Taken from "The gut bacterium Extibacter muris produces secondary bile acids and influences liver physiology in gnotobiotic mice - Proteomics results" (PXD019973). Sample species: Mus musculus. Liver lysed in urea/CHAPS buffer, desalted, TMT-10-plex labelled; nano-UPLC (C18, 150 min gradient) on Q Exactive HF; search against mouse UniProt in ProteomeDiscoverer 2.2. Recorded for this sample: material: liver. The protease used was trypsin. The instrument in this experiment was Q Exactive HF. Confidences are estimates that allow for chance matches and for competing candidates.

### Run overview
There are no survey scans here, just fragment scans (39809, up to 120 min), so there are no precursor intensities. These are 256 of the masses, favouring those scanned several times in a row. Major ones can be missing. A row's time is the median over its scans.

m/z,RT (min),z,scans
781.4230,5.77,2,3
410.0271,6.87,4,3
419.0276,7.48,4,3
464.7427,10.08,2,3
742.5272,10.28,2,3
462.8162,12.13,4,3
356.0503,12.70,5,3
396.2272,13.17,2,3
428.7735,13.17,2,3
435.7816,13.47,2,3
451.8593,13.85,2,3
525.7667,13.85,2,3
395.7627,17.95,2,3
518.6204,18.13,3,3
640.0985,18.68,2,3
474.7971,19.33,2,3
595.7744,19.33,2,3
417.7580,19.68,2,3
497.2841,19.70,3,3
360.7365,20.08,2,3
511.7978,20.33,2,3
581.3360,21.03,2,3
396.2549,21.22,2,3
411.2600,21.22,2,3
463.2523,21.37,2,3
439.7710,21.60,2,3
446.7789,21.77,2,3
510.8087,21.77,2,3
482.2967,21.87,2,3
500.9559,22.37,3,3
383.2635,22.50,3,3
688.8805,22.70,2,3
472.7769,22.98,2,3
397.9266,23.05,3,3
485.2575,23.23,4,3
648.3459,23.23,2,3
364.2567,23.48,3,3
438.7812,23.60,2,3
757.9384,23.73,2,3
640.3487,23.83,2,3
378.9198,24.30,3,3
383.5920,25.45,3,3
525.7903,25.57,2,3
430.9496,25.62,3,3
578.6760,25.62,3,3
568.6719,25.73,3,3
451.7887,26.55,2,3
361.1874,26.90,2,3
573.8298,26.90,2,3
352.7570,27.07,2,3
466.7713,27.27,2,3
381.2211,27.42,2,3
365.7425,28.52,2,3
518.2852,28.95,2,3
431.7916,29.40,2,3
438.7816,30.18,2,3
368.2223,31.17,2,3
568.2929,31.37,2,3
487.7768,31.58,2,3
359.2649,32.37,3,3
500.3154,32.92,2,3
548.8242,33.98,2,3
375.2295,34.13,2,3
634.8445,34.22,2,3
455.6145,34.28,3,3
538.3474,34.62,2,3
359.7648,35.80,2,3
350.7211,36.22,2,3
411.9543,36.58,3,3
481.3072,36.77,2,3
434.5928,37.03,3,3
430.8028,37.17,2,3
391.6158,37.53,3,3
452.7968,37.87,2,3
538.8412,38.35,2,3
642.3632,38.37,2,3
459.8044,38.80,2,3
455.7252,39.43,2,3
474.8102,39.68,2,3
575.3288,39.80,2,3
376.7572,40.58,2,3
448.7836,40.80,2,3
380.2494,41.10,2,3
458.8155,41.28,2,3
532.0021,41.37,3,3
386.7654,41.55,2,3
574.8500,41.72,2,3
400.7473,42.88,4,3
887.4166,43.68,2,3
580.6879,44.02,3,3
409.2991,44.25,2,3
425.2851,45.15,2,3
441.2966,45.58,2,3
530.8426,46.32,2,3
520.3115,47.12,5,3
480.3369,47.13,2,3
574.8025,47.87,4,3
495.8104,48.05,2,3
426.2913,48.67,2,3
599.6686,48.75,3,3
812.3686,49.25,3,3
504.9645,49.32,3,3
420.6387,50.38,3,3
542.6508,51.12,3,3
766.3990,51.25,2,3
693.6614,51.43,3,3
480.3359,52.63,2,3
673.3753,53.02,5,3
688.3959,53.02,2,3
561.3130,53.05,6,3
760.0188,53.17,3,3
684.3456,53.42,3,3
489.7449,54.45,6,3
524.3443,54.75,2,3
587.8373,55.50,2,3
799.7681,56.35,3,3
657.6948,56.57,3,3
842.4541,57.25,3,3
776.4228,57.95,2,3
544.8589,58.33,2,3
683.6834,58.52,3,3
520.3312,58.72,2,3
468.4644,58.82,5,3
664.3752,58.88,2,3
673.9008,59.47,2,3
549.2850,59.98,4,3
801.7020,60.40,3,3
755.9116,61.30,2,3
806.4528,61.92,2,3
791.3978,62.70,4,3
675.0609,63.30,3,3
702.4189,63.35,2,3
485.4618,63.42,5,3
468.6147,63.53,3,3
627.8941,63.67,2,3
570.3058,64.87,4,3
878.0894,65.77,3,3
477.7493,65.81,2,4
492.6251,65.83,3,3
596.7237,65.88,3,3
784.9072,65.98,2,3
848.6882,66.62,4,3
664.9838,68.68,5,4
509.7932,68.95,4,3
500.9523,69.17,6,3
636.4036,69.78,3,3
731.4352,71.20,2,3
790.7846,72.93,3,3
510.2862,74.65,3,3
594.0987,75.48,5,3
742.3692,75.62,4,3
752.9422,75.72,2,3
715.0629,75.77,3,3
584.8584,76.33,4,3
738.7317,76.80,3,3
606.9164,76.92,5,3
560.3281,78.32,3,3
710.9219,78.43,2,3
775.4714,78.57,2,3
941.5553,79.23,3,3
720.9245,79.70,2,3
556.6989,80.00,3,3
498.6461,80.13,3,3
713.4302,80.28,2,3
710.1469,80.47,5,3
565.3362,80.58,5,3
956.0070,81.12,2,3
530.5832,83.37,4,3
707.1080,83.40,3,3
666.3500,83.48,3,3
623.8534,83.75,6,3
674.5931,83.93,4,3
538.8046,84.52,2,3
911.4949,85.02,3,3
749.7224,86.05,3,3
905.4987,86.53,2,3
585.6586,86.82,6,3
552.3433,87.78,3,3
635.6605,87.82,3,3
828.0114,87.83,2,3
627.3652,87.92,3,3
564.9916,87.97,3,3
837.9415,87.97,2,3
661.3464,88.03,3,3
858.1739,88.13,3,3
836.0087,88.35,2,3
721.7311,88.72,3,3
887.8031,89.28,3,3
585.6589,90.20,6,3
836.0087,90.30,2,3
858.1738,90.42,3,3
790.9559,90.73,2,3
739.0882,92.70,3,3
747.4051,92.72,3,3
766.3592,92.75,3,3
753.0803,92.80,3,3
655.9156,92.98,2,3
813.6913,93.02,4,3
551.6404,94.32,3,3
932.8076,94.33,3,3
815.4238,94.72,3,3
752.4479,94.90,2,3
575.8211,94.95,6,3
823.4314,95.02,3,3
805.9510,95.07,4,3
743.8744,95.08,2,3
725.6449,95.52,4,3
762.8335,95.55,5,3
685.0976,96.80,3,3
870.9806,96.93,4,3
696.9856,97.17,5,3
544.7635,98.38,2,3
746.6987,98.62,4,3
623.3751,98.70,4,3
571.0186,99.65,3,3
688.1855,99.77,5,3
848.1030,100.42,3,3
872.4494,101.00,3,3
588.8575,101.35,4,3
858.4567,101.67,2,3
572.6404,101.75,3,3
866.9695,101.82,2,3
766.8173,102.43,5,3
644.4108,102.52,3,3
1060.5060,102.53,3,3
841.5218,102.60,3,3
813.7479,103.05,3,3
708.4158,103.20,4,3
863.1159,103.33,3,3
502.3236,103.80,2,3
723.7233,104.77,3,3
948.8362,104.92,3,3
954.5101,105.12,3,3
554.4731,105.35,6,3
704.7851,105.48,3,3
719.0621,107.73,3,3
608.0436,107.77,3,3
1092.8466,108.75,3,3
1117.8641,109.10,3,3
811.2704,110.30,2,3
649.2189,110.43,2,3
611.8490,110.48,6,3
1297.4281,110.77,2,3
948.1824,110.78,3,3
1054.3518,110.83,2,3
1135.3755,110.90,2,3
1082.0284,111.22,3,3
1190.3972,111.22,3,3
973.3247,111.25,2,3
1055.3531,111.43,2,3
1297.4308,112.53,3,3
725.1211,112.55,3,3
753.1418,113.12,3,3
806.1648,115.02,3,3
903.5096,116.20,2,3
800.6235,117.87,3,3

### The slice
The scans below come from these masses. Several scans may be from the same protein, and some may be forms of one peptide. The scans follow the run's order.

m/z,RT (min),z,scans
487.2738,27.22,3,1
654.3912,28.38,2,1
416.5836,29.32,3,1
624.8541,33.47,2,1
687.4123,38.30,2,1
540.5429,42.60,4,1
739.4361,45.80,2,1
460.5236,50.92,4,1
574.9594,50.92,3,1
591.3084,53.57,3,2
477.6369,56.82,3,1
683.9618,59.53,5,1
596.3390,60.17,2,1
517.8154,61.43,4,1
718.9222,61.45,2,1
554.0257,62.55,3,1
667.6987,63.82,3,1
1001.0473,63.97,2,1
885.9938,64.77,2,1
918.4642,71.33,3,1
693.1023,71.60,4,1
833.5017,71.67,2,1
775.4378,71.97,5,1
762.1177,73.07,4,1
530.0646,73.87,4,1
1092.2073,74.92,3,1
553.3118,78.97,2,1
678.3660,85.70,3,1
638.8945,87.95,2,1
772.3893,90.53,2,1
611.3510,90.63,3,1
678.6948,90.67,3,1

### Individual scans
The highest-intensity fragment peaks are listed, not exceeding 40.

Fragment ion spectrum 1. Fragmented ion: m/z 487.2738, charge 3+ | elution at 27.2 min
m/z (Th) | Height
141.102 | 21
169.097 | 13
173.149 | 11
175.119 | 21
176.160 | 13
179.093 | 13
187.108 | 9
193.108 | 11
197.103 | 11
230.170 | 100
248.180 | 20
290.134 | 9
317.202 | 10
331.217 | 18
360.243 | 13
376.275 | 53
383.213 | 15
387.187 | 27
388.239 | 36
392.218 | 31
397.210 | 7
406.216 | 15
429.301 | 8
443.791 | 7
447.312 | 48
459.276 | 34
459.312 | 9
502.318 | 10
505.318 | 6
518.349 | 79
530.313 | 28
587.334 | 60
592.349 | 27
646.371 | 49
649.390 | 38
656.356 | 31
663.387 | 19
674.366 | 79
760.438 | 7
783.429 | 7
Identified fragments: whole tag (230.170), y3 (518.349), b5 (674.366), b4 (587.334), y1 (376.275), a5 (646.371), y2 (447.312), y4 (649.390), b2 (459.276), b5-H2O (656.356), b3 (530.313), b1 (331.217), b6^2 (406.216), a3 (502.318), y2-H2O (429.301), b6-H2O^2 (397.210)
Putative IDs:
1) [TMT6plex]-TQAGSHMAAK[TMT6plex] 99%
From: Catalase (Cat, P24270)

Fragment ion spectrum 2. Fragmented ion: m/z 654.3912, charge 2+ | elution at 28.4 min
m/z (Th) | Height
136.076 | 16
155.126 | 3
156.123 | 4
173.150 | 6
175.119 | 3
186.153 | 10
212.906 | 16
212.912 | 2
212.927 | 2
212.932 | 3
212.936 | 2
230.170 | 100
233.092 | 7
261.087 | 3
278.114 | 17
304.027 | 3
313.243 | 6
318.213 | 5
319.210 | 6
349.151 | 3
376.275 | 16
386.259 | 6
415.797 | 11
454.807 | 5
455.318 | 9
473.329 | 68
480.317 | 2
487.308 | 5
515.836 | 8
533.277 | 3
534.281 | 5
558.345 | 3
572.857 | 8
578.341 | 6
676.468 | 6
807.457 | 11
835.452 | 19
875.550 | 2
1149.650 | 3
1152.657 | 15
Identified fragments: whole tag (230.170), y2 (473.329), b5 (835.452), b2 (278.114), y1 (376.275), imm(Y) (136.076), a5 (807.457), y2-H2O (455.318), y6^2 (572.857), y5^2 (515.836), b2-NH3 (261.087), b3 (349.151), internal-AEK[TMT6plex] (558.345), y4^2 (480.317)
Putative IDs:
1) YNAEK[TMT6plex]PK[TMT6plex] 99%
From: Catalase (Cat, P24270)

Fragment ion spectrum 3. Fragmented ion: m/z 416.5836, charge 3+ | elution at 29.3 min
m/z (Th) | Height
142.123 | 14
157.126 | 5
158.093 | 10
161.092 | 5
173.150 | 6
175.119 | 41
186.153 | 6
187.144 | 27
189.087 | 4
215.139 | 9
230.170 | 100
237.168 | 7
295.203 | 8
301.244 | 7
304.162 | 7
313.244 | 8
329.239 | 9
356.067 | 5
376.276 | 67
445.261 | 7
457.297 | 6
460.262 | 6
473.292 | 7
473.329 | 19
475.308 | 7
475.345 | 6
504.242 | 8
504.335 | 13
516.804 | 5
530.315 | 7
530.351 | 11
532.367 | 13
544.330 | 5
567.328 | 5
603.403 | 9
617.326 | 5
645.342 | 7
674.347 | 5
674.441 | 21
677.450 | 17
Identified fragments: whole tag (230.170), y1 (376.276), y3 (532.367), y4 (603.403), b3 (530.315), b4 (645.342), b2 (473.292), y2 (475.345)
Putative IDs:
1) DK[TMT6plex]GDAGVK[TMT6plex] 99%
From: D-beta-hydroxybutyrate dehydrogenase, mitochondrial (Bdh1, Q80XN0)

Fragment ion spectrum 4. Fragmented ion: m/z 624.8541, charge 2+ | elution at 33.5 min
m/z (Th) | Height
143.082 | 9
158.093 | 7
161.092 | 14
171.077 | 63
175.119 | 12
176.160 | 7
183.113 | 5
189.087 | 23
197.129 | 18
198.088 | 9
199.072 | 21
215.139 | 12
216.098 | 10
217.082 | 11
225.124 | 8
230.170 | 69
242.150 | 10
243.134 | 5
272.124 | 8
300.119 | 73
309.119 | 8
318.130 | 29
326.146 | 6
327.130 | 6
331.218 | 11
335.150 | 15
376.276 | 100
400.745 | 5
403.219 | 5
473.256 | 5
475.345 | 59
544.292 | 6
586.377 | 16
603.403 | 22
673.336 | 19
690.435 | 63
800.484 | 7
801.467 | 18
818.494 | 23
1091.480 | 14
Identified fragments: y1 (376.276), b3-H2O (300.119), whole tag (230.170), b2-H2O (171.077), y4 (690.435), y2 (475.345), b3 (318.130), b2 (189.087), y5 (818.494), y3 (603.403), internal-SE-H2O (199.072), y5-NH3 (801.467), y3-NH3 (586.377), a2 (161.092), internal-EI-CO (215.139), internal-SE (217.082), internal-QS (216.098), internal-IQ (242.150), internal-QS-H2O (198.088), internal-EI-H2O (225.124), y5-H2O (800.484), y5-H2O^2 (400.745), internal-EI (243.134)
Putative IDs:
1) TSEIQSQVK[TMT6plex] 99%
From: Apolipoprotein A-II (Apoa2, Q6LD55)

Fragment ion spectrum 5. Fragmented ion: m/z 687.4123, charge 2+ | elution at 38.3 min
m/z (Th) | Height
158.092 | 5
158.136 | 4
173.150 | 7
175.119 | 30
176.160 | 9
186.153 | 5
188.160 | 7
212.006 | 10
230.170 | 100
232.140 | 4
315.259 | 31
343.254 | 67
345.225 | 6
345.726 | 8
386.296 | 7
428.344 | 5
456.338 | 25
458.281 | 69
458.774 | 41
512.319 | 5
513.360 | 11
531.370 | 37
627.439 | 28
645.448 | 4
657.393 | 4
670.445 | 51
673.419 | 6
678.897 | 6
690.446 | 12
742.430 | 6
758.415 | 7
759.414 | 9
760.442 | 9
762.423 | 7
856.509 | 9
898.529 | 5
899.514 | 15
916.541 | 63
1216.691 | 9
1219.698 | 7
Identified fragments: whole tag (230.170), b2 (458.281), b1 (343.254), y6 (916.541), y6^2 (458.774), a1 (315.259), y1 (175.119), y6-NH3 (899.514), y4 (690.446), y4^2 (345.726), prec-NH3^2 (678.897), y4-NH3 (673.419), internal-PETGK[TMT6plex] (742.430), y1-NH3 (158.092), y6-H2O (898.529)
Putative IDs:
1) [TMT6plex]-LDPETGK[TMT6plex]R 98%
From: Regucalcin (Rgn, Q64374)

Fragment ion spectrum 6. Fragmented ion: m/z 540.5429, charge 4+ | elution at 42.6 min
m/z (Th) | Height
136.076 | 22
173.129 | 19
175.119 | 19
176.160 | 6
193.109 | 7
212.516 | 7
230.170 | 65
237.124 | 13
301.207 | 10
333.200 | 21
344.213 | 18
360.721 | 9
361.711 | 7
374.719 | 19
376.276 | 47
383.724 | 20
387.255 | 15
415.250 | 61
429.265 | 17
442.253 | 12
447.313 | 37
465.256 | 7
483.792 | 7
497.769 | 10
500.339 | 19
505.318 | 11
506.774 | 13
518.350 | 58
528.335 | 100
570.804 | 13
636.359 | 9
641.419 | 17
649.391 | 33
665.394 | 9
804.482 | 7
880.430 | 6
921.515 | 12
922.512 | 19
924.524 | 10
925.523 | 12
Compared with scan 1, the neutral mass is about 699.34 Da heavier. The peaks in common include that scan's y1, y2, y3 and y4.
Identified fragments: b3 (528.335), whole tag (230.170), b2 (415.250), y3 (518.350), y1 (376.276), y2 (447.313), y4 (649.391), imm(Y) (136.076), b4^2 (333.200), b5^2 (383.724), a3 (500.339), b5-H2O^2 (374.719), b1 (344.213), a2 (387.255), b7-H2O^2 (506.774), b8-H2O^2 (570.804), b4 (665.394), b6^2 (465.256)
Putative IDs:
1) [TMT6plex]-NAIHTYTQAGSHMAAK[TMT6plex] 99%
From: Catalase (Cat, P24270)

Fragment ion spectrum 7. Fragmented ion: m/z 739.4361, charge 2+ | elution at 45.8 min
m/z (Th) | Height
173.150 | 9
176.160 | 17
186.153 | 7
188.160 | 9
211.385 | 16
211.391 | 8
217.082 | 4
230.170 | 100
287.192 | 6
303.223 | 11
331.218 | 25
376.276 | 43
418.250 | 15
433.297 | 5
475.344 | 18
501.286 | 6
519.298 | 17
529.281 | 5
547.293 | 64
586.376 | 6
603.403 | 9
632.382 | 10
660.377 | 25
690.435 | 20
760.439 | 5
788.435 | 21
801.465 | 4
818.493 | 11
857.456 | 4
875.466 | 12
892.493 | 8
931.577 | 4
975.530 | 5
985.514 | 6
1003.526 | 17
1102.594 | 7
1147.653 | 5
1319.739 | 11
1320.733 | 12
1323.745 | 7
Compared with scan 4, the neutral mass is about 229.16 Da heavier. Recurring here: scan 4's y1, y2, y3, y4 and y5. Moved by the same mass: scan 4's b2 to 418.250, b3 to 547.293.
Identified fragments: whole tag (230.170), b3 (547.293), y1 (376.276), b4 (660.377), b1 (331.218), b5 (788.435), y4 (690.435), y2 (475.344), a3 (519.298), b7 (1003.526), b2 (418.250), b6 (875.466), a1 (303.223), y5 (818.493), a4 (632.382), y3 (603.403), b8 (1102.594), y3-NH3 (586.376), b7-H2O (985.514), b3-H2O (529.281), y8 (1147.653), a7 (975.530), a5 (760.439), y6 (931.577), y5-NH3 (801.465), b6-H2O (857.456), internal-SE (217.082)
Putative IDs:
1) [TMT6plex]-TSEIQSQVK[TMT6plex] 99%
From: Apolipoprotein A-II (Apoa2, Q6LD55)

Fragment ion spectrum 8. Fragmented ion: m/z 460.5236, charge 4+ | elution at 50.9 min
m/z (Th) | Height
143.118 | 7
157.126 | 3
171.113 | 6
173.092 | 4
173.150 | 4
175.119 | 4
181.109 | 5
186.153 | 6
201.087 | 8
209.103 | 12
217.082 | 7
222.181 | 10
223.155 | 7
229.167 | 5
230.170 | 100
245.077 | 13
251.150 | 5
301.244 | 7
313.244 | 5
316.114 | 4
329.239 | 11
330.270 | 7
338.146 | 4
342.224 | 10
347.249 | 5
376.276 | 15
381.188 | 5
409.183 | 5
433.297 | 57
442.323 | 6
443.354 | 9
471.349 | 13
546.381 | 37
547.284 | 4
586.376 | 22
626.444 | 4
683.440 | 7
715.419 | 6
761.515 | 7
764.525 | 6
Identified fragments: whole tag (230.170), y2 (433.297), y3 (546.381), b3 (586.376), y1 (376.276), b2 (471.349), y4^2 (342.224), a2 (443.354), y4 (683.440), a1 (330.270), b4 (715.419), internal-AEAH (409.183), internal-DEA (316.114), internal-EAH (338.146)
Putative IDs:
1) K[TMT6plex]LDEAVAEAHLGK[TMT6plex] 85%
2) [TMT6plex]-KLDEAVAEAHLGK[TMT6plex] 10%
Same sequence; the site is what is uncertain.
From: Adenosylhomocysteinase (Ahcy, P50247)

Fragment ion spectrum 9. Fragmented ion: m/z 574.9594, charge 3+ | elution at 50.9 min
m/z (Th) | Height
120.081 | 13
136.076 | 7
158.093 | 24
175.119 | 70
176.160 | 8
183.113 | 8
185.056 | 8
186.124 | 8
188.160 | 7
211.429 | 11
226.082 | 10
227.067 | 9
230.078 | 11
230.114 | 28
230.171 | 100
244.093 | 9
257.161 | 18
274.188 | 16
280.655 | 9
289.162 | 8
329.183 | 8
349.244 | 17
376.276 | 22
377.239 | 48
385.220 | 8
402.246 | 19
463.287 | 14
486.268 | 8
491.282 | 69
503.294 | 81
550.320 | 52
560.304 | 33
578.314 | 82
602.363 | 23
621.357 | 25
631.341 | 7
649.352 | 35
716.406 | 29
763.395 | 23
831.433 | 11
Identified fragments: whole tag (230.171), b3 (578.314), y4 (503.294), y1 (175.119), b2 (491.282), a3 (550.320), b1 (377.239), b4 (649.352), b3-H2O (560.304), y6 (716.406), internal-TQ (230.114), a4 (621.357), y1-NH3 (158.093), y5 (602.363), b5 (763.395), y3 (402.246), y2-NH3 (257.161), a1 (349.244), y2 (274.188), a2 (463.287), imm(F) (120.081), internal-DN (230.078), y7 (831.433), internal-NE-H2O (226.082), internal-NE (244.093), y3-NH3 (385.220), y4-NH3 (486.268), internal-VTQ (329.183), b4-H2O (631.341)
Putative IDs:
1) [TMT6plex]-FNSANEDNVTQVR 99%
From: Catalase (Cat, P24270)

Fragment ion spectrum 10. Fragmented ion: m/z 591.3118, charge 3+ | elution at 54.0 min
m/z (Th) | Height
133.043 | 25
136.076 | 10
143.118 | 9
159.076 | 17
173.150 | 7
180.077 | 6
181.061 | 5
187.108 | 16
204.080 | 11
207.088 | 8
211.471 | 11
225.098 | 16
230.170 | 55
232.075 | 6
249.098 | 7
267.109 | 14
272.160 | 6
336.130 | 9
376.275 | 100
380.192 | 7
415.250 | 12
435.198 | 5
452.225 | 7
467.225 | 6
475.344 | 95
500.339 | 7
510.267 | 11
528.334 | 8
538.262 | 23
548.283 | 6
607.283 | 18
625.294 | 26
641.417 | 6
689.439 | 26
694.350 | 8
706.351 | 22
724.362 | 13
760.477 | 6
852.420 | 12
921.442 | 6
Identified fragments: y1 (376.275), y2 (475.344), whole tag (230.170), y4 (689.439), b6 (625.294), imm(C(cam)) (133.043), b5 (538.262), b7-H2O (706.351), b6-H2O (607.283), b2 (159.076), internal-SV (187.108), internal-HS (225.098), internal-EH (267.109), b7 (724.362), b8 (852.420), a5 (510.267), internal-C[Carbamidomethyl]A-CO (204.080), internal-HS-H2O (207.088), internal-HSVQ (452.225), internal-EH-H2O (249.098), internal-LEH (380.192), y5 (760.477), internal-LEHS (467.225), internal-C[Carbamidomethyl]A (232.075), b3 (272.160)
Putative IDs:
1) SALEHSVQC[Carbamidomethyl]AVDVK[TMT6plex] 99%
From: Catalase (Cat, P24270)

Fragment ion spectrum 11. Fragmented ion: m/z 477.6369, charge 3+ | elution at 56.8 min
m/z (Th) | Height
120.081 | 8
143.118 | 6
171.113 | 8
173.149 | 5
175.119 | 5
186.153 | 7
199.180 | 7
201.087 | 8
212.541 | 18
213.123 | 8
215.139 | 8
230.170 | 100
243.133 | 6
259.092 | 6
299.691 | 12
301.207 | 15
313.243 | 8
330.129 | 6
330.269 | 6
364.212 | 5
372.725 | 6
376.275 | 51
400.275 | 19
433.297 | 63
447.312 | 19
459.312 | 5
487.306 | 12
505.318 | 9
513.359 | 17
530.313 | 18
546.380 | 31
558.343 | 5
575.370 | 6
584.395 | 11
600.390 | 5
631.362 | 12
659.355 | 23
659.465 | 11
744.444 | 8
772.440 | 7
Identified fragments: whole tag (230.170), y2 (433.297), y1 (376.275), y3 (546.380), b4 (659.355), b3 (530.313), a4 (631.362), y4 (659.465), a5 (744.444), b5 (772.440), internal-K[TMT6plex]EL (600.390)
Putative IDs:
1) GDK[TMT6plex]ELLIGK[TMT6plex] 99%
From: Fibrinogen alpha chain (Fga, E9PV24)

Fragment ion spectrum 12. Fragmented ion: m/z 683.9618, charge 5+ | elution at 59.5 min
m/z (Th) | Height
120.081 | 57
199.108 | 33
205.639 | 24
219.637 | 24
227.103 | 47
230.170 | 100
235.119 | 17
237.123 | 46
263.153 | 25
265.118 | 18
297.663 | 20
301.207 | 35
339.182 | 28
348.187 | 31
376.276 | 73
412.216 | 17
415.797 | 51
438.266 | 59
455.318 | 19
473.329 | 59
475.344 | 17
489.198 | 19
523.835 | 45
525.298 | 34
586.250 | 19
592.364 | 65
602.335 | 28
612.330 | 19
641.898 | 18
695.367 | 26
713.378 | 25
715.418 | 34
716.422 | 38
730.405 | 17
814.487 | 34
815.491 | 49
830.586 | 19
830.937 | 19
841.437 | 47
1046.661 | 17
Identified fragments: whole tag (230.170), y1 (376.276), y6^2 (592.364), b2 (438.266), y2 (473.329), imm(F) (120.081), y3^2 (415.797), b6 (841.437), internal-PE (227.103), y5^2 (523.835), b1 (301.207), b3 (525.298), internal-PE-CO (199.108), b5-H2O^2 (348.187), b5-H2O (695.367), b3^2 (263.153), b5 (713.378), b2^2 (219.637), b4-H2O^2 (297.663), y2-H2O (455.318), b4 (612.330), internal-PPEFD (586.250), y3 (830.586), internal-PEFD (489.198), y7^2 (641.898), y5 (1046.661), b6-H2O^2 (412.216)
Putative IDs:
1) [TMT6plex]-AHSSTQPPEFDSGVETFSVHTDK[TMT6plex]PK[TMT6plex] 99%
From: Tight junction protein 1 (Tjp1, P39447)

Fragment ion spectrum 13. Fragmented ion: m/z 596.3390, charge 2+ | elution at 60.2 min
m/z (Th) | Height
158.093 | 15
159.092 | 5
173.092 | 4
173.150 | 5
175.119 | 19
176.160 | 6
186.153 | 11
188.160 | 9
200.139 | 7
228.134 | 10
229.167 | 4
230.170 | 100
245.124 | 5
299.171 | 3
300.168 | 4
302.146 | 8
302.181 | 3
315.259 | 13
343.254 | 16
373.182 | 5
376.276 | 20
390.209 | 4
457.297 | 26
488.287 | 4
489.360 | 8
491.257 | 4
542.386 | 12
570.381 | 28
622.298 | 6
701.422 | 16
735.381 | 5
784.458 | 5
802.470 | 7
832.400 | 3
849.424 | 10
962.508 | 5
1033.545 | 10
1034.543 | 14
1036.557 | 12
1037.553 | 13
Identified fragments: whole tag (230.170), b3 (570.381), b2 (457.297), y1 (175.119), b1 (343.254), b4 (701.422), y1-NH3 (158.093), a1 (315.259), a3 (542.386), y8 (849.424), internal-NI (228.134), y3-NH3 (302.146), internal-NI-CO (200.139), b5 (802.470), y6 (622.298), b5-H2O (784.458), y2-NH3 (245.124), y7 (735.381), y4-NH3 (373.182), internal-TA (173.092), y5 (491.257), y4 (390.209), y8-NH3 (832.400)
Putative IDs:
1) [TMT6plex]-LNIMTAGSR 99%
From: Catalase (Cat, P24270)

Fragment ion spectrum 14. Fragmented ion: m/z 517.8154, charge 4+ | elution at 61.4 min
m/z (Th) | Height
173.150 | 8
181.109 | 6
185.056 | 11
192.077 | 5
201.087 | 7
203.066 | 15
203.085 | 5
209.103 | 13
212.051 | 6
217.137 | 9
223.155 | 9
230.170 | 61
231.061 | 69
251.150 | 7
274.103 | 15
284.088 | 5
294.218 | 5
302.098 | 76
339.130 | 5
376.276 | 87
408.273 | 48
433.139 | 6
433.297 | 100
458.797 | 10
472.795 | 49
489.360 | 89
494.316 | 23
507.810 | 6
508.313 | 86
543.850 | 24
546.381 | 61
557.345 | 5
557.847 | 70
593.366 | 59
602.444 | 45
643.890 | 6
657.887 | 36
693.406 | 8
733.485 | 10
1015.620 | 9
Relative to scan 8, the neutral mass is about 229.17 Da heavier. The peaks in common include that scan's y1, y2 and y3.
Identified fragments: y2 (433.297), y1 (376.276), b5^2 (508.313), b6^2 (557.847), whole tag (230.170), y3 (546.381), b7^2 (593.366), b4^2 (472.795), b3^2 (408.273), b8^2 (657.887), internal-AH (209.103), internal-HL-CO (223.155), b5 (1015.620), b9^2 (693.406), internal-HL (251.150), internal-EA (201.087), internal-AH-CO (181.109), b1^2 (294.218)
Putative IDs:
1) [TMT6plex]-K[TMT6plex]LDEAVAEAHLGK[TMT6plex] 99%
From: Adenosylhomocysteinase (Ahcy, P50247)

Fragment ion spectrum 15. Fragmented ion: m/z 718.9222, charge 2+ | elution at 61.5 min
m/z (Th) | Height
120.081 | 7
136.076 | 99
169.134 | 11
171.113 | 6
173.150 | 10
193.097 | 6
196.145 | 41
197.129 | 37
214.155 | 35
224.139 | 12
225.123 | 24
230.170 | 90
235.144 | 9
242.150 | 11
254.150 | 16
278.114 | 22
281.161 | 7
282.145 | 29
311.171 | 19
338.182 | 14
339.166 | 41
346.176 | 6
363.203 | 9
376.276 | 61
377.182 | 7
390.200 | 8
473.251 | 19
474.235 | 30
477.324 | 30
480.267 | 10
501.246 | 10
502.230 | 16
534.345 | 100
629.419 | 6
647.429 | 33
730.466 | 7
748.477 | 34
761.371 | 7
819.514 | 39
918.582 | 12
Identified fragments: y3 (534.345), imm(Y) (136.076), whole tag (230.170), y1 (376.276), b4-NH3 (339.166), y6 (819.514), a2 (214.155), y5 (748.477), y4 (647.429), y2 (477.324), b3-NH3 (282.145), b2-NH3 (225.123), internal-GGY (278.114), b5-NH3 (502.230), b4-H2O (338.182), b2-H2O (224.139), y7 (918.582), b2 (242.150), b5-H2O (501.246), b3-H2O (281.161), internal-GGYV (377.182), y5-H2O (730.466), y4-H2O (629.419), internal-LG (171.113)
Putative IDs:
1) QLGGYVATIGTK[TMT6plex] 99%
From: Regucalcin (Rgn, Q64374)

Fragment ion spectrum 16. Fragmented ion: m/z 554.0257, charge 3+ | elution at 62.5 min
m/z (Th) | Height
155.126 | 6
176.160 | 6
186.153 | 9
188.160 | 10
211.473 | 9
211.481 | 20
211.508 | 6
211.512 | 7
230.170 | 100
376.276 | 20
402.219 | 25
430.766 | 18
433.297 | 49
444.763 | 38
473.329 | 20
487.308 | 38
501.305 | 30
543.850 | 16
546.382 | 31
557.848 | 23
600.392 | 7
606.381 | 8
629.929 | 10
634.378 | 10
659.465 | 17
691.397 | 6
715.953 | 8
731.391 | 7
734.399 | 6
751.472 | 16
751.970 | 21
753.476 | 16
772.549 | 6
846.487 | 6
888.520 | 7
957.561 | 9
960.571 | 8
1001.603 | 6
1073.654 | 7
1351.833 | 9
Compared with scan 11, the neutral mass is about 229.17 Da heavier. Recurring here: that scan's y1, y2, y3 and y4. Moved by the same mass: that scan's b4 to 888.520, b5 to 1001.603.
Identified fragments: whole tag (230.170), y2 (433.297), internal-K[TMT6plex]E (487.308), b4^2 (444.763), y3 (546.382), b5^2 (501.305), b2 (402.219), b6^2 (557.848), y1 (376.276), y4 (659.465), y7^2 (629.929), b4 (888.520), internal-K[TMT6plex]EL (600.392), b5 (1001.603), y5 (772.549)
Putative IDs:
1) [TMT6plex]-GDK[TMT6plex]ELLIGK[TMT6plex] 99%
From: Fibrinogen alpha chain (Fga, E9PV24)

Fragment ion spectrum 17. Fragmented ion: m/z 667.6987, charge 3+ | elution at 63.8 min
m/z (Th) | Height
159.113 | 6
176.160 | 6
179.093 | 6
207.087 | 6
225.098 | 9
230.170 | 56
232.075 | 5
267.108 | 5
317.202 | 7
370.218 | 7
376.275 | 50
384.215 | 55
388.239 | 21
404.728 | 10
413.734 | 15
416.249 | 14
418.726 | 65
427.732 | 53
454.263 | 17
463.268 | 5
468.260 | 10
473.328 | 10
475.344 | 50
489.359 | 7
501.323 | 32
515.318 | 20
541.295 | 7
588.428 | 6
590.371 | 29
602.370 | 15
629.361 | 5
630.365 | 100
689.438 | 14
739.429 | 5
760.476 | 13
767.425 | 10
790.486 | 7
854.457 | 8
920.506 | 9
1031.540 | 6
Against scan 10, the neutral mass is about 229.16 Da heavier. The peaks in common include that scan's y1, y2, y4 and y5. Shifted by that mass: scan 10's b2 to 388.239, b3 to 501.323, b5 to 767.425, b6 to 854.457.
Identified fragments: b4 (630.365), b6-H2O^2 (418.726), whole tag (230.170), b5^2 (384.215), b6^2 (427.732), y1 (376.275), y2 (475.344), b3 (501.323), y3 (590.371), b2 (388.239), a4 (602.370), y4 (689.438), y5 (760.476), a3 (473.328), b7-H2O^2 (468.260), b5 (767.425), y6 (920.506), internal-HS (225.098), b6 (854.457), b1 (317.202), b8^2 (541.295), internal-HS-H2O (207.087), y7-NH3 (1031.540), a5 (739.429), internal-EH (267.108), internal-C[Carbamidomethyl]A (232.075)
Putative IDs:
1) [TMT6plex]-SALEHSVQC[Carbamidomethyl]AVDVK[TMT6plex] 99%
From: Catalase (Cat, P24270)

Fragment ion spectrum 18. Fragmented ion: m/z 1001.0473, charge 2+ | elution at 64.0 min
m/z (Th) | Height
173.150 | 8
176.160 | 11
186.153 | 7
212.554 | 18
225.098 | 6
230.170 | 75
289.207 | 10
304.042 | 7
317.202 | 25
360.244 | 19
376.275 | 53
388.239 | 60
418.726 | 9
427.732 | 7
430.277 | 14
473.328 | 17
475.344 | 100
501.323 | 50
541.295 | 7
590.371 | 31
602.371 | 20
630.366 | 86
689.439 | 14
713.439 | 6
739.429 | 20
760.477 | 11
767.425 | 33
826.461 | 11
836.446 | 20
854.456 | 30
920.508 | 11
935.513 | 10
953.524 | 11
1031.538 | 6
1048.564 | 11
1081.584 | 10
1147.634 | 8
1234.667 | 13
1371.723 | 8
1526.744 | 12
Same neutral mass as scan 17, in a different charge state and at about the same time. Shared peaks include scan 17's b6, b8^2, y1, y2, y3, y4, y5 and y6.
Identified fragments: y2 (475.344), b4 (630.366), whole tag (230.170), b2 (388.239), y1 (376.275), b3 (501.323), b5 (767.425), y3 (590.371), b6 (854.456), b1 (317.202), a4 (602.371), a5 (739.429), b6-H2O (836.446), a2 (360.244), a3 (473.328), y4 (689.439), y9 (1234.667), b12 (1526.744), b7 (953.524), a6 (826.461), y7 (1048.564), y6 (920.508), y5 (760.477), b7-H2O (935.513), b8 (1081.584), a1 (289.207), y8 (1147.634), y10 (1371.723), b8^2 (541.295), y7-NH3 (1031.538), internal-HS (225.098)
Putative IDs:
1) [TMT6plex]-SALEHSVQC[Carbamidomethyl]AVDVK[TMT6plex] 99%
From: Catalase (Cat, P24270)

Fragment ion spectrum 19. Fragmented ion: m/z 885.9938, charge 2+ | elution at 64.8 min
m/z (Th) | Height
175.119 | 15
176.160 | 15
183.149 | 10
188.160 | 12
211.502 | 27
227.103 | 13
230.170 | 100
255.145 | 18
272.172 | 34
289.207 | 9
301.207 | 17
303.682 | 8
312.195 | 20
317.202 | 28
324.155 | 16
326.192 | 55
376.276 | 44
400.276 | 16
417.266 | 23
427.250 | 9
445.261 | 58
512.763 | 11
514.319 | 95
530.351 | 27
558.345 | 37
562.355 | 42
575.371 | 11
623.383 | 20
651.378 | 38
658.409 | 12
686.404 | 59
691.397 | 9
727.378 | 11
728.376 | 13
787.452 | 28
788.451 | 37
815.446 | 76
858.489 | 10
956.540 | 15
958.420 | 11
Identified fragments: whole tag (230.170), b5 (815.446), b4 (686.404), b2 (445.261), y1 (376.276), y2 (562.355), y4 (788.451), b3 (558.345), b1 (317.202), a5 (787.452), a3 (530.351), a2 (417.266), internal-PPE (324.155), y6 (956.540), internal-PE (227.103), a4 (658.409), b2-H2O (427.250), a1 (289.207), y3 (691.397)
Putative IDs:
1) [TMT6plex]-SQLQEAPPEWK[TMT6plex] 99%
From: Fibrinogen alpha chain (Fga, E9PV24)

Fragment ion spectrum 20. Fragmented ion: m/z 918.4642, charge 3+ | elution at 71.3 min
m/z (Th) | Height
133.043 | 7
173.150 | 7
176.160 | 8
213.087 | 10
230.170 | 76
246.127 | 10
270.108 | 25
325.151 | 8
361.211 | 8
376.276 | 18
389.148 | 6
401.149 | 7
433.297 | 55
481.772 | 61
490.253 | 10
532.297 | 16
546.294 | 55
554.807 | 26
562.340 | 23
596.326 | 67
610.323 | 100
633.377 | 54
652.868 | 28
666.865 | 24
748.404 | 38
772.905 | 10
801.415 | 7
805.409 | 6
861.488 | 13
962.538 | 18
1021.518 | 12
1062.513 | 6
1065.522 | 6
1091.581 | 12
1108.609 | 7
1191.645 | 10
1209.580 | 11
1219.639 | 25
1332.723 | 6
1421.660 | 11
Identified fragments: b6^2 (610.323), whole tag (230.170), b4^2 (481.772), b5^2 (546.294), y2 (433.297), y4 (633.377), y5 (748.404), internal-PDG (270.108), b6 (1219.639), b7^2 (666.865), y3 (562.340), b4 (962.538), y1 (376.276), y6 (861.488), y7 (1021.518), b5 (1091.581), y11 (1421.660), y9 (1209.580), b2 (490.253), internal-PD (213.087), b9^2 (772.905), a6 (1191.645), b1 (361.211), b10^2 (801.415), internal-PDGM (401.149), imm(C(cam)) (133.043), b7 (1332.723), internal-C[Carbamidomethyl]ID (389.148)
Putative IDs:
1) [TMT6plex]-MEK[TMT6plex]DEQIPDGMC[Carbamidomethyl]IDAEGK[TMT6plex] 99%
From: Regucalcin (Rgn, Q64374)

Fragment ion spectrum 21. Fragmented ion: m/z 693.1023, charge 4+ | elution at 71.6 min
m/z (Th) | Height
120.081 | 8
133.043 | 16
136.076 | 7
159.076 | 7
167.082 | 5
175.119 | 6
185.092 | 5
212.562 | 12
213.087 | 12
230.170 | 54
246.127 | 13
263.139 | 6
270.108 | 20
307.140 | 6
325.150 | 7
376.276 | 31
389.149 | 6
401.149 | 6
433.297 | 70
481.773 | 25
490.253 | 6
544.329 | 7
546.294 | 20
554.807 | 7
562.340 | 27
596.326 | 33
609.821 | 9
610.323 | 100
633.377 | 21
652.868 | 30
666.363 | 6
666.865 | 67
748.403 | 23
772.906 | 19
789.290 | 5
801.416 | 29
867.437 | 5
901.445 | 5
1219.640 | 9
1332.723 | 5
Against scan 20, the neutral mass is about 16.01 Da heavier. Shared peaks include scan 20's b7^2, b9^2, b10^2, y1, y2, y3, y4 and y5.
Identified fragments: b6^2 (610.323), y2 (433.297), b7^2 (666.865), whole tag (230.170), y1 (376.276), b10^2 (801.416), y3 (562.340), b4^2 (481.773), y5 (748.403), y4 (633.377), b5^2 (546.294), internal-PDG (270.108), b9^2 (772.906), imm(C(cam)) (133.043), internal-PD (213.087), b6 (1219.640), y3-H2O (544.329), internal-C[Carbamidomethyl]ID (389.149), b2 (490.253), b7 (1332.723), internal-PD-CO (185.092)
Putative IDs:
1) [TMT6plex]-MEK[TMT6plex]DEQIPDGM[Oxidation]C[Carbamidomethyl]IDAEGK[TMT6plex] 90%
From: Regucalcin (Rgn, Q64374)

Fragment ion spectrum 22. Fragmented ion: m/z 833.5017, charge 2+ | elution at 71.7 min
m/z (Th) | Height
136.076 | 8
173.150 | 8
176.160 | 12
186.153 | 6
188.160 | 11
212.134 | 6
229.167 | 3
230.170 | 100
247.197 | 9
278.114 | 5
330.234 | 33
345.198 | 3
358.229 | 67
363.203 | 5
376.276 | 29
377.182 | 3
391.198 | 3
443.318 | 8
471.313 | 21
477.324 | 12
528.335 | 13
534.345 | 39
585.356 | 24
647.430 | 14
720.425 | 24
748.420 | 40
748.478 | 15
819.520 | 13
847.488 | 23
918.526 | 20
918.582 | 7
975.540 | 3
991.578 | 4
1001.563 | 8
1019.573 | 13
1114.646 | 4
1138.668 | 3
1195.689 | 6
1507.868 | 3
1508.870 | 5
Compared with scan 15, this peptide measures about 229.16 Da heavier. Shared peaks include scan 15's y1, y2, y3, y4, y5, y6 and y7. Shifted by that mass: that scan's b2 to 471.313.
Identified fragments: whole tag (230.170), b1 (358.229), b5 (748.420), y3 (534.345), a1 (330.234), y1 (376.276), b4 (585.356), a5 (720.425), b6 (847.488), b2 (471.313), b7 (918.526), y5 (748.478), y4 (647.430), b8 (1019.573), b3 (528.335), y6 (819.520), y2 (477.324), b8-H2O (1001.563), a2 (443.318), imm(Y) (136.076), y7 (918.582), y10 (1195.689), internal-GGY (278.114), b9-H2O (1114.646), a8 (991.578), y9 (1138.668), internal-LGGY (391.198), internal-GGYV (377.182)
Putative IDs:
1) [TMT6plex]-QLGGYVATIGTK[TMT6plex] 99%
From: Regucalcin (Rgn, Q64374)

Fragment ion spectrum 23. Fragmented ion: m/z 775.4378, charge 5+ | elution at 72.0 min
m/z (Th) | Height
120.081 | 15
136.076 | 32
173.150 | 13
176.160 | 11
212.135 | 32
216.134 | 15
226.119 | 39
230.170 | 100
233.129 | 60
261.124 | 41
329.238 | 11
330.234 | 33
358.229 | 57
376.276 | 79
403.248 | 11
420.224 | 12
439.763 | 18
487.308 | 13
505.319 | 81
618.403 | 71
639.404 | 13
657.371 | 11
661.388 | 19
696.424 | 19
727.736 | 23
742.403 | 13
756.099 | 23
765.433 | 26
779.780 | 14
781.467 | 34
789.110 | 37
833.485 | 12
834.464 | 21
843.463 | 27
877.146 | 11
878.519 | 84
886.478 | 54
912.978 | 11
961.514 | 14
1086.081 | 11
Identified fragments: whole tag (230.170), y5 (878.519), y2 (505.319), y1 (376.276), y3 (618.403), internal-PY-CO (233.129), b1 (358.229), b20^3 (886.478), internal-PY (261.124), internal-PQ (226.119), b18^3 (789.110), y4 (781.467), a1 (330.234), imm(Y) (136.076), b19^3 (843.463), b17^3 (765.433), b16^3 (727.736), b5 (696.424), y5^2 (439.763), b22^3 (961.514), b12^2 (742.403), b4 (639.404), y2-H2O (487.308), b6 (833.485), b14^3 (657.371)
Putative IDs:
1) [TMT6plex]-QPALGHPGQRPDK[TMT6plex]EPNLAYEPQLPYIEK[TMT6plex] 90%
From: Tight junction protein 1 (Tjp1, P39447)

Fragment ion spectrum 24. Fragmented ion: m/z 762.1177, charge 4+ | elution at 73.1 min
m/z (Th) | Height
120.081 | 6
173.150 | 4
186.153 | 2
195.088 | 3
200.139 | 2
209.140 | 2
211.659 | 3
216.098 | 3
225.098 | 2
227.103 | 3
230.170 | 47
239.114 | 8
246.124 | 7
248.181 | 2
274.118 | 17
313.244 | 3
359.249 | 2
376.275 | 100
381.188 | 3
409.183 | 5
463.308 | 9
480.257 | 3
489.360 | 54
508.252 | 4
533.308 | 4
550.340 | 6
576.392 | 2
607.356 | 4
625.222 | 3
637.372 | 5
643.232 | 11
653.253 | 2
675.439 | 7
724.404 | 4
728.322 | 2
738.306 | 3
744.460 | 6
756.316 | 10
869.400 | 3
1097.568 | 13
Identified fragments: y1 (376.275), whole tag (230.170), y8 (1097.568), b6 (643.232), b7 (756.316), y2 (463.308), b2 (239.114), y3 (550.340), imm(F) (120.081), y4 (637.372), internal-PSSH (409.183), internal-PSSHV (508.252), y5 (724.404), y3-NH3 (533.308), internal-TN (216.098), b7-H2O (738.306), b6-H2O (625.222), b8 (869.400), internal-PE (227.103), internal-HS (225.098), y1-NH3 (359.249), a7 (728.322)
Putative IDs:
1) THSDSDILTNIEDPSSHVPEFSSSSK[TMT6plex] 90%
From: Fibrinogen alpha chain (Fga, E9PV24)

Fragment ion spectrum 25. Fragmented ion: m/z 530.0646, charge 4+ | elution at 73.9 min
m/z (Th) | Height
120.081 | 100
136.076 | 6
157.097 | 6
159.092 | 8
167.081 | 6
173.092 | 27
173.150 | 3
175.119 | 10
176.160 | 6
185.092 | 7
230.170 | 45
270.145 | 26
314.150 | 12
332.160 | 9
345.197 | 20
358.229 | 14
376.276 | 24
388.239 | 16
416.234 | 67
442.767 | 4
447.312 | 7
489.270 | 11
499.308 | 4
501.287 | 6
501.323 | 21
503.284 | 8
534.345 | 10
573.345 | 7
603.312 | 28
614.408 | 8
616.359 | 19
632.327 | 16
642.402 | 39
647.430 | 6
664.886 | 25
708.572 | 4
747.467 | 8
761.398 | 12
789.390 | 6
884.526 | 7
Identified fragments: imm(F) (120.081), b2 (416.234), whole tag (230.170), b4 (642.402), y9^2 (664.886), a3 (501.323), b1 (345.197), y8^2 (616.359), a2 (388.239), internal-FPS-H2O (314.150), y1 (175.119), internal-FPS (332.160), y4 (747.467), a4 (614.408), internal-PS (185.092), y5 (884.526), internal-PS-H2O (167.081), internal-PS-CO (157.097), y6^2 (499.308), y5^2 (442.767)
Putative IDs:
1) [TMT6plex]-DAILFPSFIHSQK[TMT6plex]R 50%
2) [TMT6plex]-DALLFPSFIHSQK[TMT6plex]R 50%
These differ only by I and L, which have the same mass.
From: Catalase (Cat, P24270)
Probably co-isolated: [TMT6plex]-AAMEPIVISAK[TMT6plex], charge 3, m/z 529.99; its peaks: y1 (376.276), y2 (447.312), b3 (503.284), y3 (534.345), b4 (632.327), y4 (647.430)

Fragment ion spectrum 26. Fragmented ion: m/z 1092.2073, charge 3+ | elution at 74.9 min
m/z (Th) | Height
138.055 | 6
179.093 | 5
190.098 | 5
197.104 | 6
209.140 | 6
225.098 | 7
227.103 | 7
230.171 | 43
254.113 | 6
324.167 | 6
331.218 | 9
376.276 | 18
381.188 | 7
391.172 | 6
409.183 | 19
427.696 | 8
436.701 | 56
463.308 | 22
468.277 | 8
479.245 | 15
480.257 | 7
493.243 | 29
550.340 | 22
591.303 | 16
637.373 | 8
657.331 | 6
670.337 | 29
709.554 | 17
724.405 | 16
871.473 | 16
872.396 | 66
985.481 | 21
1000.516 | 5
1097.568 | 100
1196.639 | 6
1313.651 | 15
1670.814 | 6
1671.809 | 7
Relative to scan 24, this peptide measures about 229.16 Da heavier. Recurring here: scan 24's y1, y2, y3, y4, y5 and y8. Shifted by that mass: that scan's b2 to 468.277, b6 to 872.396, b7 to 985.481.
Identified fragments: y8 (1097.568), b6 (872.396), b6^2 (436.701), whole tag (230.171), b7^2 (493.243), b4 (670.337), y3 (550.340), y2 (463.308), b7 (985.481), internal-PSSH (409.183), y1 (376.276), b9-H2O^2 (591.303), y5 (724.405), y6 (871.473), b10 (1313.651), b1 (331.218), b2 (468.277), b6-H2O^2 (427.696), y4 (637.373), b13 isotope (1671.809), internal-HS (225.098), internal-PE (227.103), b10^2 (657.331), b13 (1670.814), internal-SHV (324.167), y9 (1196.639), internal-HS-CO (197.104), y7 (1000.516)
Putative IDs:
1) [TMT6plex]-THSDSDILTNIEDPSSHVPEFSSSSK[TMT6plex] 99%
From: Fibrinogen alpha chain (Fga, E9PV24)

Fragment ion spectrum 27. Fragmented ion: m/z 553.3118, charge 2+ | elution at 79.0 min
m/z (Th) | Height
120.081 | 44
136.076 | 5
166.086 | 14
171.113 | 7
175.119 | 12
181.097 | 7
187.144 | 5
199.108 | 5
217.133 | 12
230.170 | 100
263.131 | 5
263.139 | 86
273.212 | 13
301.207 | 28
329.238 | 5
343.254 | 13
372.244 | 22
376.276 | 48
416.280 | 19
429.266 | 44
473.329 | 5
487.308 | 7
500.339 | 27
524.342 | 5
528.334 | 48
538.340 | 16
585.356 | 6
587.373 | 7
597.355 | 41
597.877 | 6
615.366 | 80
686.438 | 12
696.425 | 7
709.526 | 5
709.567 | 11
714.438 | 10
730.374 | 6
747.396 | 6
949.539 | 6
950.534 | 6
Identified fragments: whole tag (230.170), y2 (263.139), b5 (615.366), b4 (528.334), imm(F) (120.081), b3 (429.266), b5-H2O (597.355), b1 (301.207), a4 (500.339), b2 (372.244), y1 (166.086), a1 (273.212), a6 (686.438), b6 (714.438), b6-H2O (696.425), a5 (587.373)
Putative IDs:
1) [TMT6plex]-AAGVSVEPF 90%
From: Large ribosomal subunit protein P1 (Rplp1, P47955)

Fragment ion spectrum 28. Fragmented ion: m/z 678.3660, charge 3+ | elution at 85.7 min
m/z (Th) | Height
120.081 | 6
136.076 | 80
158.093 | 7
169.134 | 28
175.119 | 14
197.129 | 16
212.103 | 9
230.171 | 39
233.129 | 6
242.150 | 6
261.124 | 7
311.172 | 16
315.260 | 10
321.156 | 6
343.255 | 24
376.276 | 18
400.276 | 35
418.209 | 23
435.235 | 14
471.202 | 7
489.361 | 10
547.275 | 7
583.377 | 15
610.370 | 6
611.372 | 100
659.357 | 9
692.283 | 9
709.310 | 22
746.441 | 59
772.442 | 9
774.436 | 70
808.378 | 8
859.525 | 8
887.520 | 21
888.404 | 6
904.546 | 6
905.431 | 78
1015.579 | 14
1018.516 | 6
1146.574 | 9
Identified fragments: b4 (611.372), imm(Y) (136.076), y7 (905.431), b5 (774.436), a5 (746.441), whole tag (230.171), b2 (400.276), internal-PV-CO (169.134), b1 (343.255), y3-NH3 (418.209), y5 (709.310), b6 (887.520), internal-PVN (311.172), internal-PV (197.129), a4 (583.377), y1 (175.119), b7 (1015.579), y3 (435.235), a1 (315.260), y5-NH3 (692.283), internal-PN (212.103), y9 (1146.574), a6 (859.525), y6 (808.378), internal-PY (261.124), y1-NH3 (158.093), internal-PVNC[Carbamidomethyl] (471.202), y7-NH3 (888.404), y8 (1018.516), internal-LQ (242.150), y2-NH3 (321.156), internal-PY-CO (233.129)
Putative IDs:
1) [TMT6plex]-LGPNYLQIPVNC[Carbamidomethyl]PYR 99%
From: Catalase (Cat, P24270)

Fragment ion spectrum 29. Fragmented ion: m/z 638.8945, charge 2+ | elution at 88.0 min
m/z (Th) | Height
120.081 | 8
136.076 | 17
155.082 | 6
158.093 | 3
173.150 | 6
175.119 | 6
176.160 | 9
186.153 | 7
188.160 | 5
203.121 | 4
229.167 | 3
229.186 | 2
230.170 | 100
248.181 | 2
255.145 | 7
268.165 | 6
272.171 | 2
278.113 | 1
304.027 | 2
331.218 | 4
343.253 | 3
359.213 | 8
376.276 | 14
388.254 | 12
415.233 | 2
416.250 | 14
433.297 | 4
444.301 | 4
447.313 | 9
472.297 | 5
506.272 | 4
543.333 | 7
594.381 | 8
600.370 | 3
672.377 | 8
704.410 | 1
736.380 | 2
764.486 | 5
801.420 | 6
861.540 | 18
Identified fragments: whole tag (230.170), y6 (861.540), y1 (376.276), b1 (416.250), a1 (388.254), y2 (447.313), imm(F) (120.081), y3 (594.381), internal-PGL (268.165), y5 (764.486), internal-PGLF (415.233)
Putative IDs:
1) [TMT6plex]-WPGLFAK[TMT6plex] 98%
From: Large ribosomal subunit protein P1 (Rplp1, P47955)

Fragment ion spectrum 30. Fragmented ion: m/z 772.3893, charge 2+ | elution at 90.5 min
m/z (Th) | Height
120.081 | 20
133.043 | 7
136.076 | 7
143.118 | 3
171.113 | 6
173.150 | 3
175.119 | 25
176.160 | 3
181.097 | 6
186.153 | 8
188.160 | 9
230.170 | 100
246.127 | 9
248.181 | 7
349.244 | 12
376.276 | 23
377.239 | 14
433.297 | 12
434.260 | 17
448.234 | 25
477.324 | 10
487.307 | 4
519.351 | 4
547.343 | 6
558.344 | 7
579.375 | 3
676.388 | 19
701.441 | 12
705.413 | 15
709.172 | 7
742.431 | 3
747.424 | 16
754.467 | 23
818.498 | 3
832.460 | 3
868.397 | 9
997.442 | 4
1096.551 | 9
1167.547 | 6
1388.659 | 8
Identified fragments: whole tag (230.170), y3 (448.234), y1 (175.119), imm(F) (120.081), b4 (676.388), b2 (434.260), b5 (747.424), b1 (377.239), a1 (349.244), y7 (868.397), b8 (1096.551), imm(C(cam)) (133.043), b3 (547.343), y10 (1167.547), y8 (997.442), a3 (519.351)
Putative IDs:
1) [TMT6plex]-FGIEAFSDC[Carbamidomethyl]LR 99%
From: D-beta-hydroxybutyrate dehydrogenase, mitochondrial (Bdh1, Q80XN0)

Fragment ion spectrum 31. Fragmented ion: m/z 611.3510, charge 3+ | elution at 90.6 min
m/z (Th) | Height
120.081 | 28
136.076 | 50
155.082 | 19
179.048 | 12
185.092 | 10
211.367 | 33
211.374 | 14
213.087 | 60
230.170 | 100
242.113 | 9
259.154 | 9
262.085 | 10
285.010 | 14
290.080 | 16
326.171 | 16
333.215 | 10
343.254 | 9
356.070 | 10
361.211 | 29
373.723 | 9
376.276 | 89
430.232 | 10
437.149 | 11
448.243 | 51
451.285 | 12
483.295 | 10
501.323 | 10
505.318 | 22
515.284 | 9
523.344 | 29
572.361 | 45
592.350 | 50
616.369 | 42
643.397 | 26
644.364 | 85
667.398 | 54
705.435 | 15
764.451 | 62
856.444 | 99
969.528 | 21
Identified fragments: whole tag (230.170), b6 (856.444), y1 (376.276), b4 (644.364), y5 (764.451), internal-PD (213.087), y4 (667.398), b2 (448.243), a4 (616.369), y2 (523.344), b1 (361.211), imm(F) (120.081), b7 (969.528), internal-PG (155.082), internal-PDL (326.171), internal-SP (185.092), a1 (333.215), b2-H2O (430.232), internal-PGS (242.113), y5-H2O^2 (373.723)
Putative IDs:
1) [TMT6plex]-MSPVPDLVPGSFK[TMT6plex] 99%
From: Fibrinogen alpha chain (Fga, E9PV24)

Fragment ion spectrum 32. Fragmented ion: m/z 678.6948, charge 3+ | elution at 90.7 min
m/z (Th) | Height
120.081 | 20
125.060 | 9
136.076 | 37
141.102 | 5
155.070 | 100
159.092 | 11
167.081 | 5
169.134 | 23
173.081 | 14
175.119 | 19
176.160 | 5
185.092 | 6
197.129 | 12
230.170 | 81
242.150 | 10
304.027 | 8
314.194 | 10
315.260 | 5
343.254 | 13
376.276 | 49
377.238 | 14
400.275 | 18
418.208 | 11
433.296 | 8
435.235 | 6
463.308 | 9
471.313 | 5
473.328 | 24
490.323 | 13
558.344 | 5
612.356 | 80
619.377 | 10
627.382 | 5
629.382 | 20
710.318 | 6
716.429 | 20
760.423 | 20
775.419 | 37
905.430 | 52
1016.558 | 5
Relative to scan 28, this peptide measures about 0.99 Da heavier. The peaks in common include scan 28's b1, b2, y1, y3 and y7. Moved by the same mass: scan 28's b4 to 612.356, b5 to 775.419, b7 to 1016.558.
Identified fragments: whole tag (230.170), b4 (612.356), y7 (905.430), b5 (775.419), imm(Y) (136.076), y1 (175.119), b2 (400.275), b1 (343.254), y3-NH3 (418.208), y3 (435.235), b7 (1016.558), a1 (315.260)
Putative IDs:
1) [TMT6plex]-LGPN[Deamidated]YLQIPVNC[Carbamidomethyl]PYR 98%
From: Catalase (Cat, P24270)

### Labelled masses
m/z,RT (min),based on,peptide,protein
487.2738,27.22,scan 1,[TMT6plex]-TQAGSHMAAK[TMT6plex],Cat
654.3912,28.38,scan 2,YNAEK[TMT6plex]PK[TMT6plex],Cat
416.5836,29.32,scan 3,DK[TMT6plex]GDAGVK[TMT6plex],Bdh1
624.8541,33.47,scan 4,TSEIQSQVK[TMT6plex],Apoa2
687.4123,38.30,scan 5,[TMT6plex]-LDPETGK[TMT6plex]R,Rgn
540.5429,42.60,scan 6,[TMT6plex]-NAIHTYTQAGSHMAAK[TMT6plex],Cat
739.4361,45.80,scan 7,[TMT6plex]-TSEIQSQVK[TMT6plex],Apoa2
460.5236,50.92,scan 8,K[TMT6plex]LDEAVAEAHLGK[TMT6plex] (site uncertain),Ahcy
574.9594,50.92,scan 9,[TMT6plex]-FNSANEDNVTQVR,Cat
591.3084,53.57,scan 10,SALEHSVQC[Carbamidomethyl]AVDVK[TMT6plex],Cat
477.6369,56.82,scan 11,GDK[TMT6plex]ELLIGK[TMT6plex],Fga
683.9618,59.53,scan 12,[TMT6plex]-AHSSTQPPEFDSGVETFSVHTDK[TMT6plex]PK[TMT6plex],Tjp1
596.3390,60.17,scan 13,[TMT6plex]-LNIMTAGSR,Cat
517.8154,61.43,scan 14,[TMT6plex]-K[TMT6plex]LDEAVAEAHLGK[TMT6plex],Ahcy
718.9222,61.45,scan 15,QLGGYVATIGTK[TMT6plex],Rgn
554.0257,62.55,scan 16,[TMT6plex]-GDK[TMT6plex]ELLIGK[TMT6plex],Fga
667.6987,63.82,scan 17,[TMT6plex]-SALEHSVQC[Carbamidomethyl]AVDVK[TMT6plex],Cat
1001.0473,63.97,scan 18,[TMT6plex]-SALEHSVQC[Carbamidomethyl]AVDVK[TMT6plex],Cat
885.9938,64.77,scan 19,[TMT6plex]-SQLQEAPPEWK[TMT6plex],Fga
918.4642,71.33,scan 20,[TMT6plex]-MEK[TMT6plex]DEQIPDGMC[Carbamidomethyl]IDAEGK[TMT6plex],Rgn
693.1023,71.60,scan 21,[TMT6plex]-MEK[TMT6plex]DEQIPDGM[Oxidation]C[Carbamidomethyl]IDAEGK[TMT6plex],Rgn
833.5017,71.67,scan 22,[TMT6plex]-QLGGYVATIGTK[TMT6plex],Rgn
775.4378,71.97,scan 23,[TMT6plex]-QPALGHPGQRPDK[TMT6plex]EPNLAYEPQLPYIEK[TMT6plex],Tjp1
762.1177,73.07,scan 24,THSDSDILTNIEDPSSHVPEFSSSSK[TMT6plex],Fga
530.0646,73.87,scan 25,[TMT6plex]-DAILFPSFIHSQK[TMT6plex]R (I or L uncertain),Cat
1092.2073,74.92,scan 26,[TMT6plex]-THSDSDILTNIEDPSSHVPEFSSSSK[TMT6plex],Fga
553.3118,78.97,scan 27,[TMT6plex]-AAGVSVEPF,Rplp1
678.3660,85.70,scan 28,[TMT6plex]-LGPNYLQIPVNC[Carbamidomethyl]PYR,Cat
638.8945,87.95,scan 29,[TMT6plex]-WPGLFAK[TMT6plex],Rplp1
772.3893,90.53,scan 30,[TMT6plex]-FGIEAFSDC[Carbamidomethyl]LR,Bdh1
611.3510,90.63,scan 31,[TMT6plex]-MSPVPDLVPGSFK[TMT6plex],Fga
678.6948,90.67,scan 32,[TMT6plex]-LGPN[Deamidated]YLQIPVNC[Carbamidomethyl]PYR,Cat

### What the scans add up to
- Scans 1, 2, 6, 9, 10, 13, 17, 18, 25, 28 and 32: 8 peptides of Catalase (Cat, P24270). These scans cover residues 39-47, 157-170, 366-380, 417-430, 432-444 and 500-522 of its 527 residues.
- Scans 3 and 30: 2 peptides of D-beta-hydroxybutyrate dehydrogenase, mitochondrial (Bdh1, Q80XN0). These scans cover residues 90-97 and 213-223 of its 343 residues.
- Scans 5, 15, 20, 21 and 22: 3 peptides of Regucalcin (Rgn, Q64374). These scans cover residues 65-76, 196-213 and 227-234 of its 299 residues.
- Scans 11, 16, 19, 24, 26 and 31: 4 peptides of Fibrinogen alpha chain (Fga, E9PV24). These scans cover residues 227-250, 385-393 and 486-511 of its 789 residues.
- Scans 12 and 23: 2 peptides of Tight junction protein 1 (Tjp1, P39447). These scans cover residues 1021-1048 and 1574-1598 of its 1745 residues.
- Scans 27 and 29: 2 peptides of Large ribosomal subunit protein P1 (Rplp1, P47955). These scans cover residues 34-49 of its 114 residues.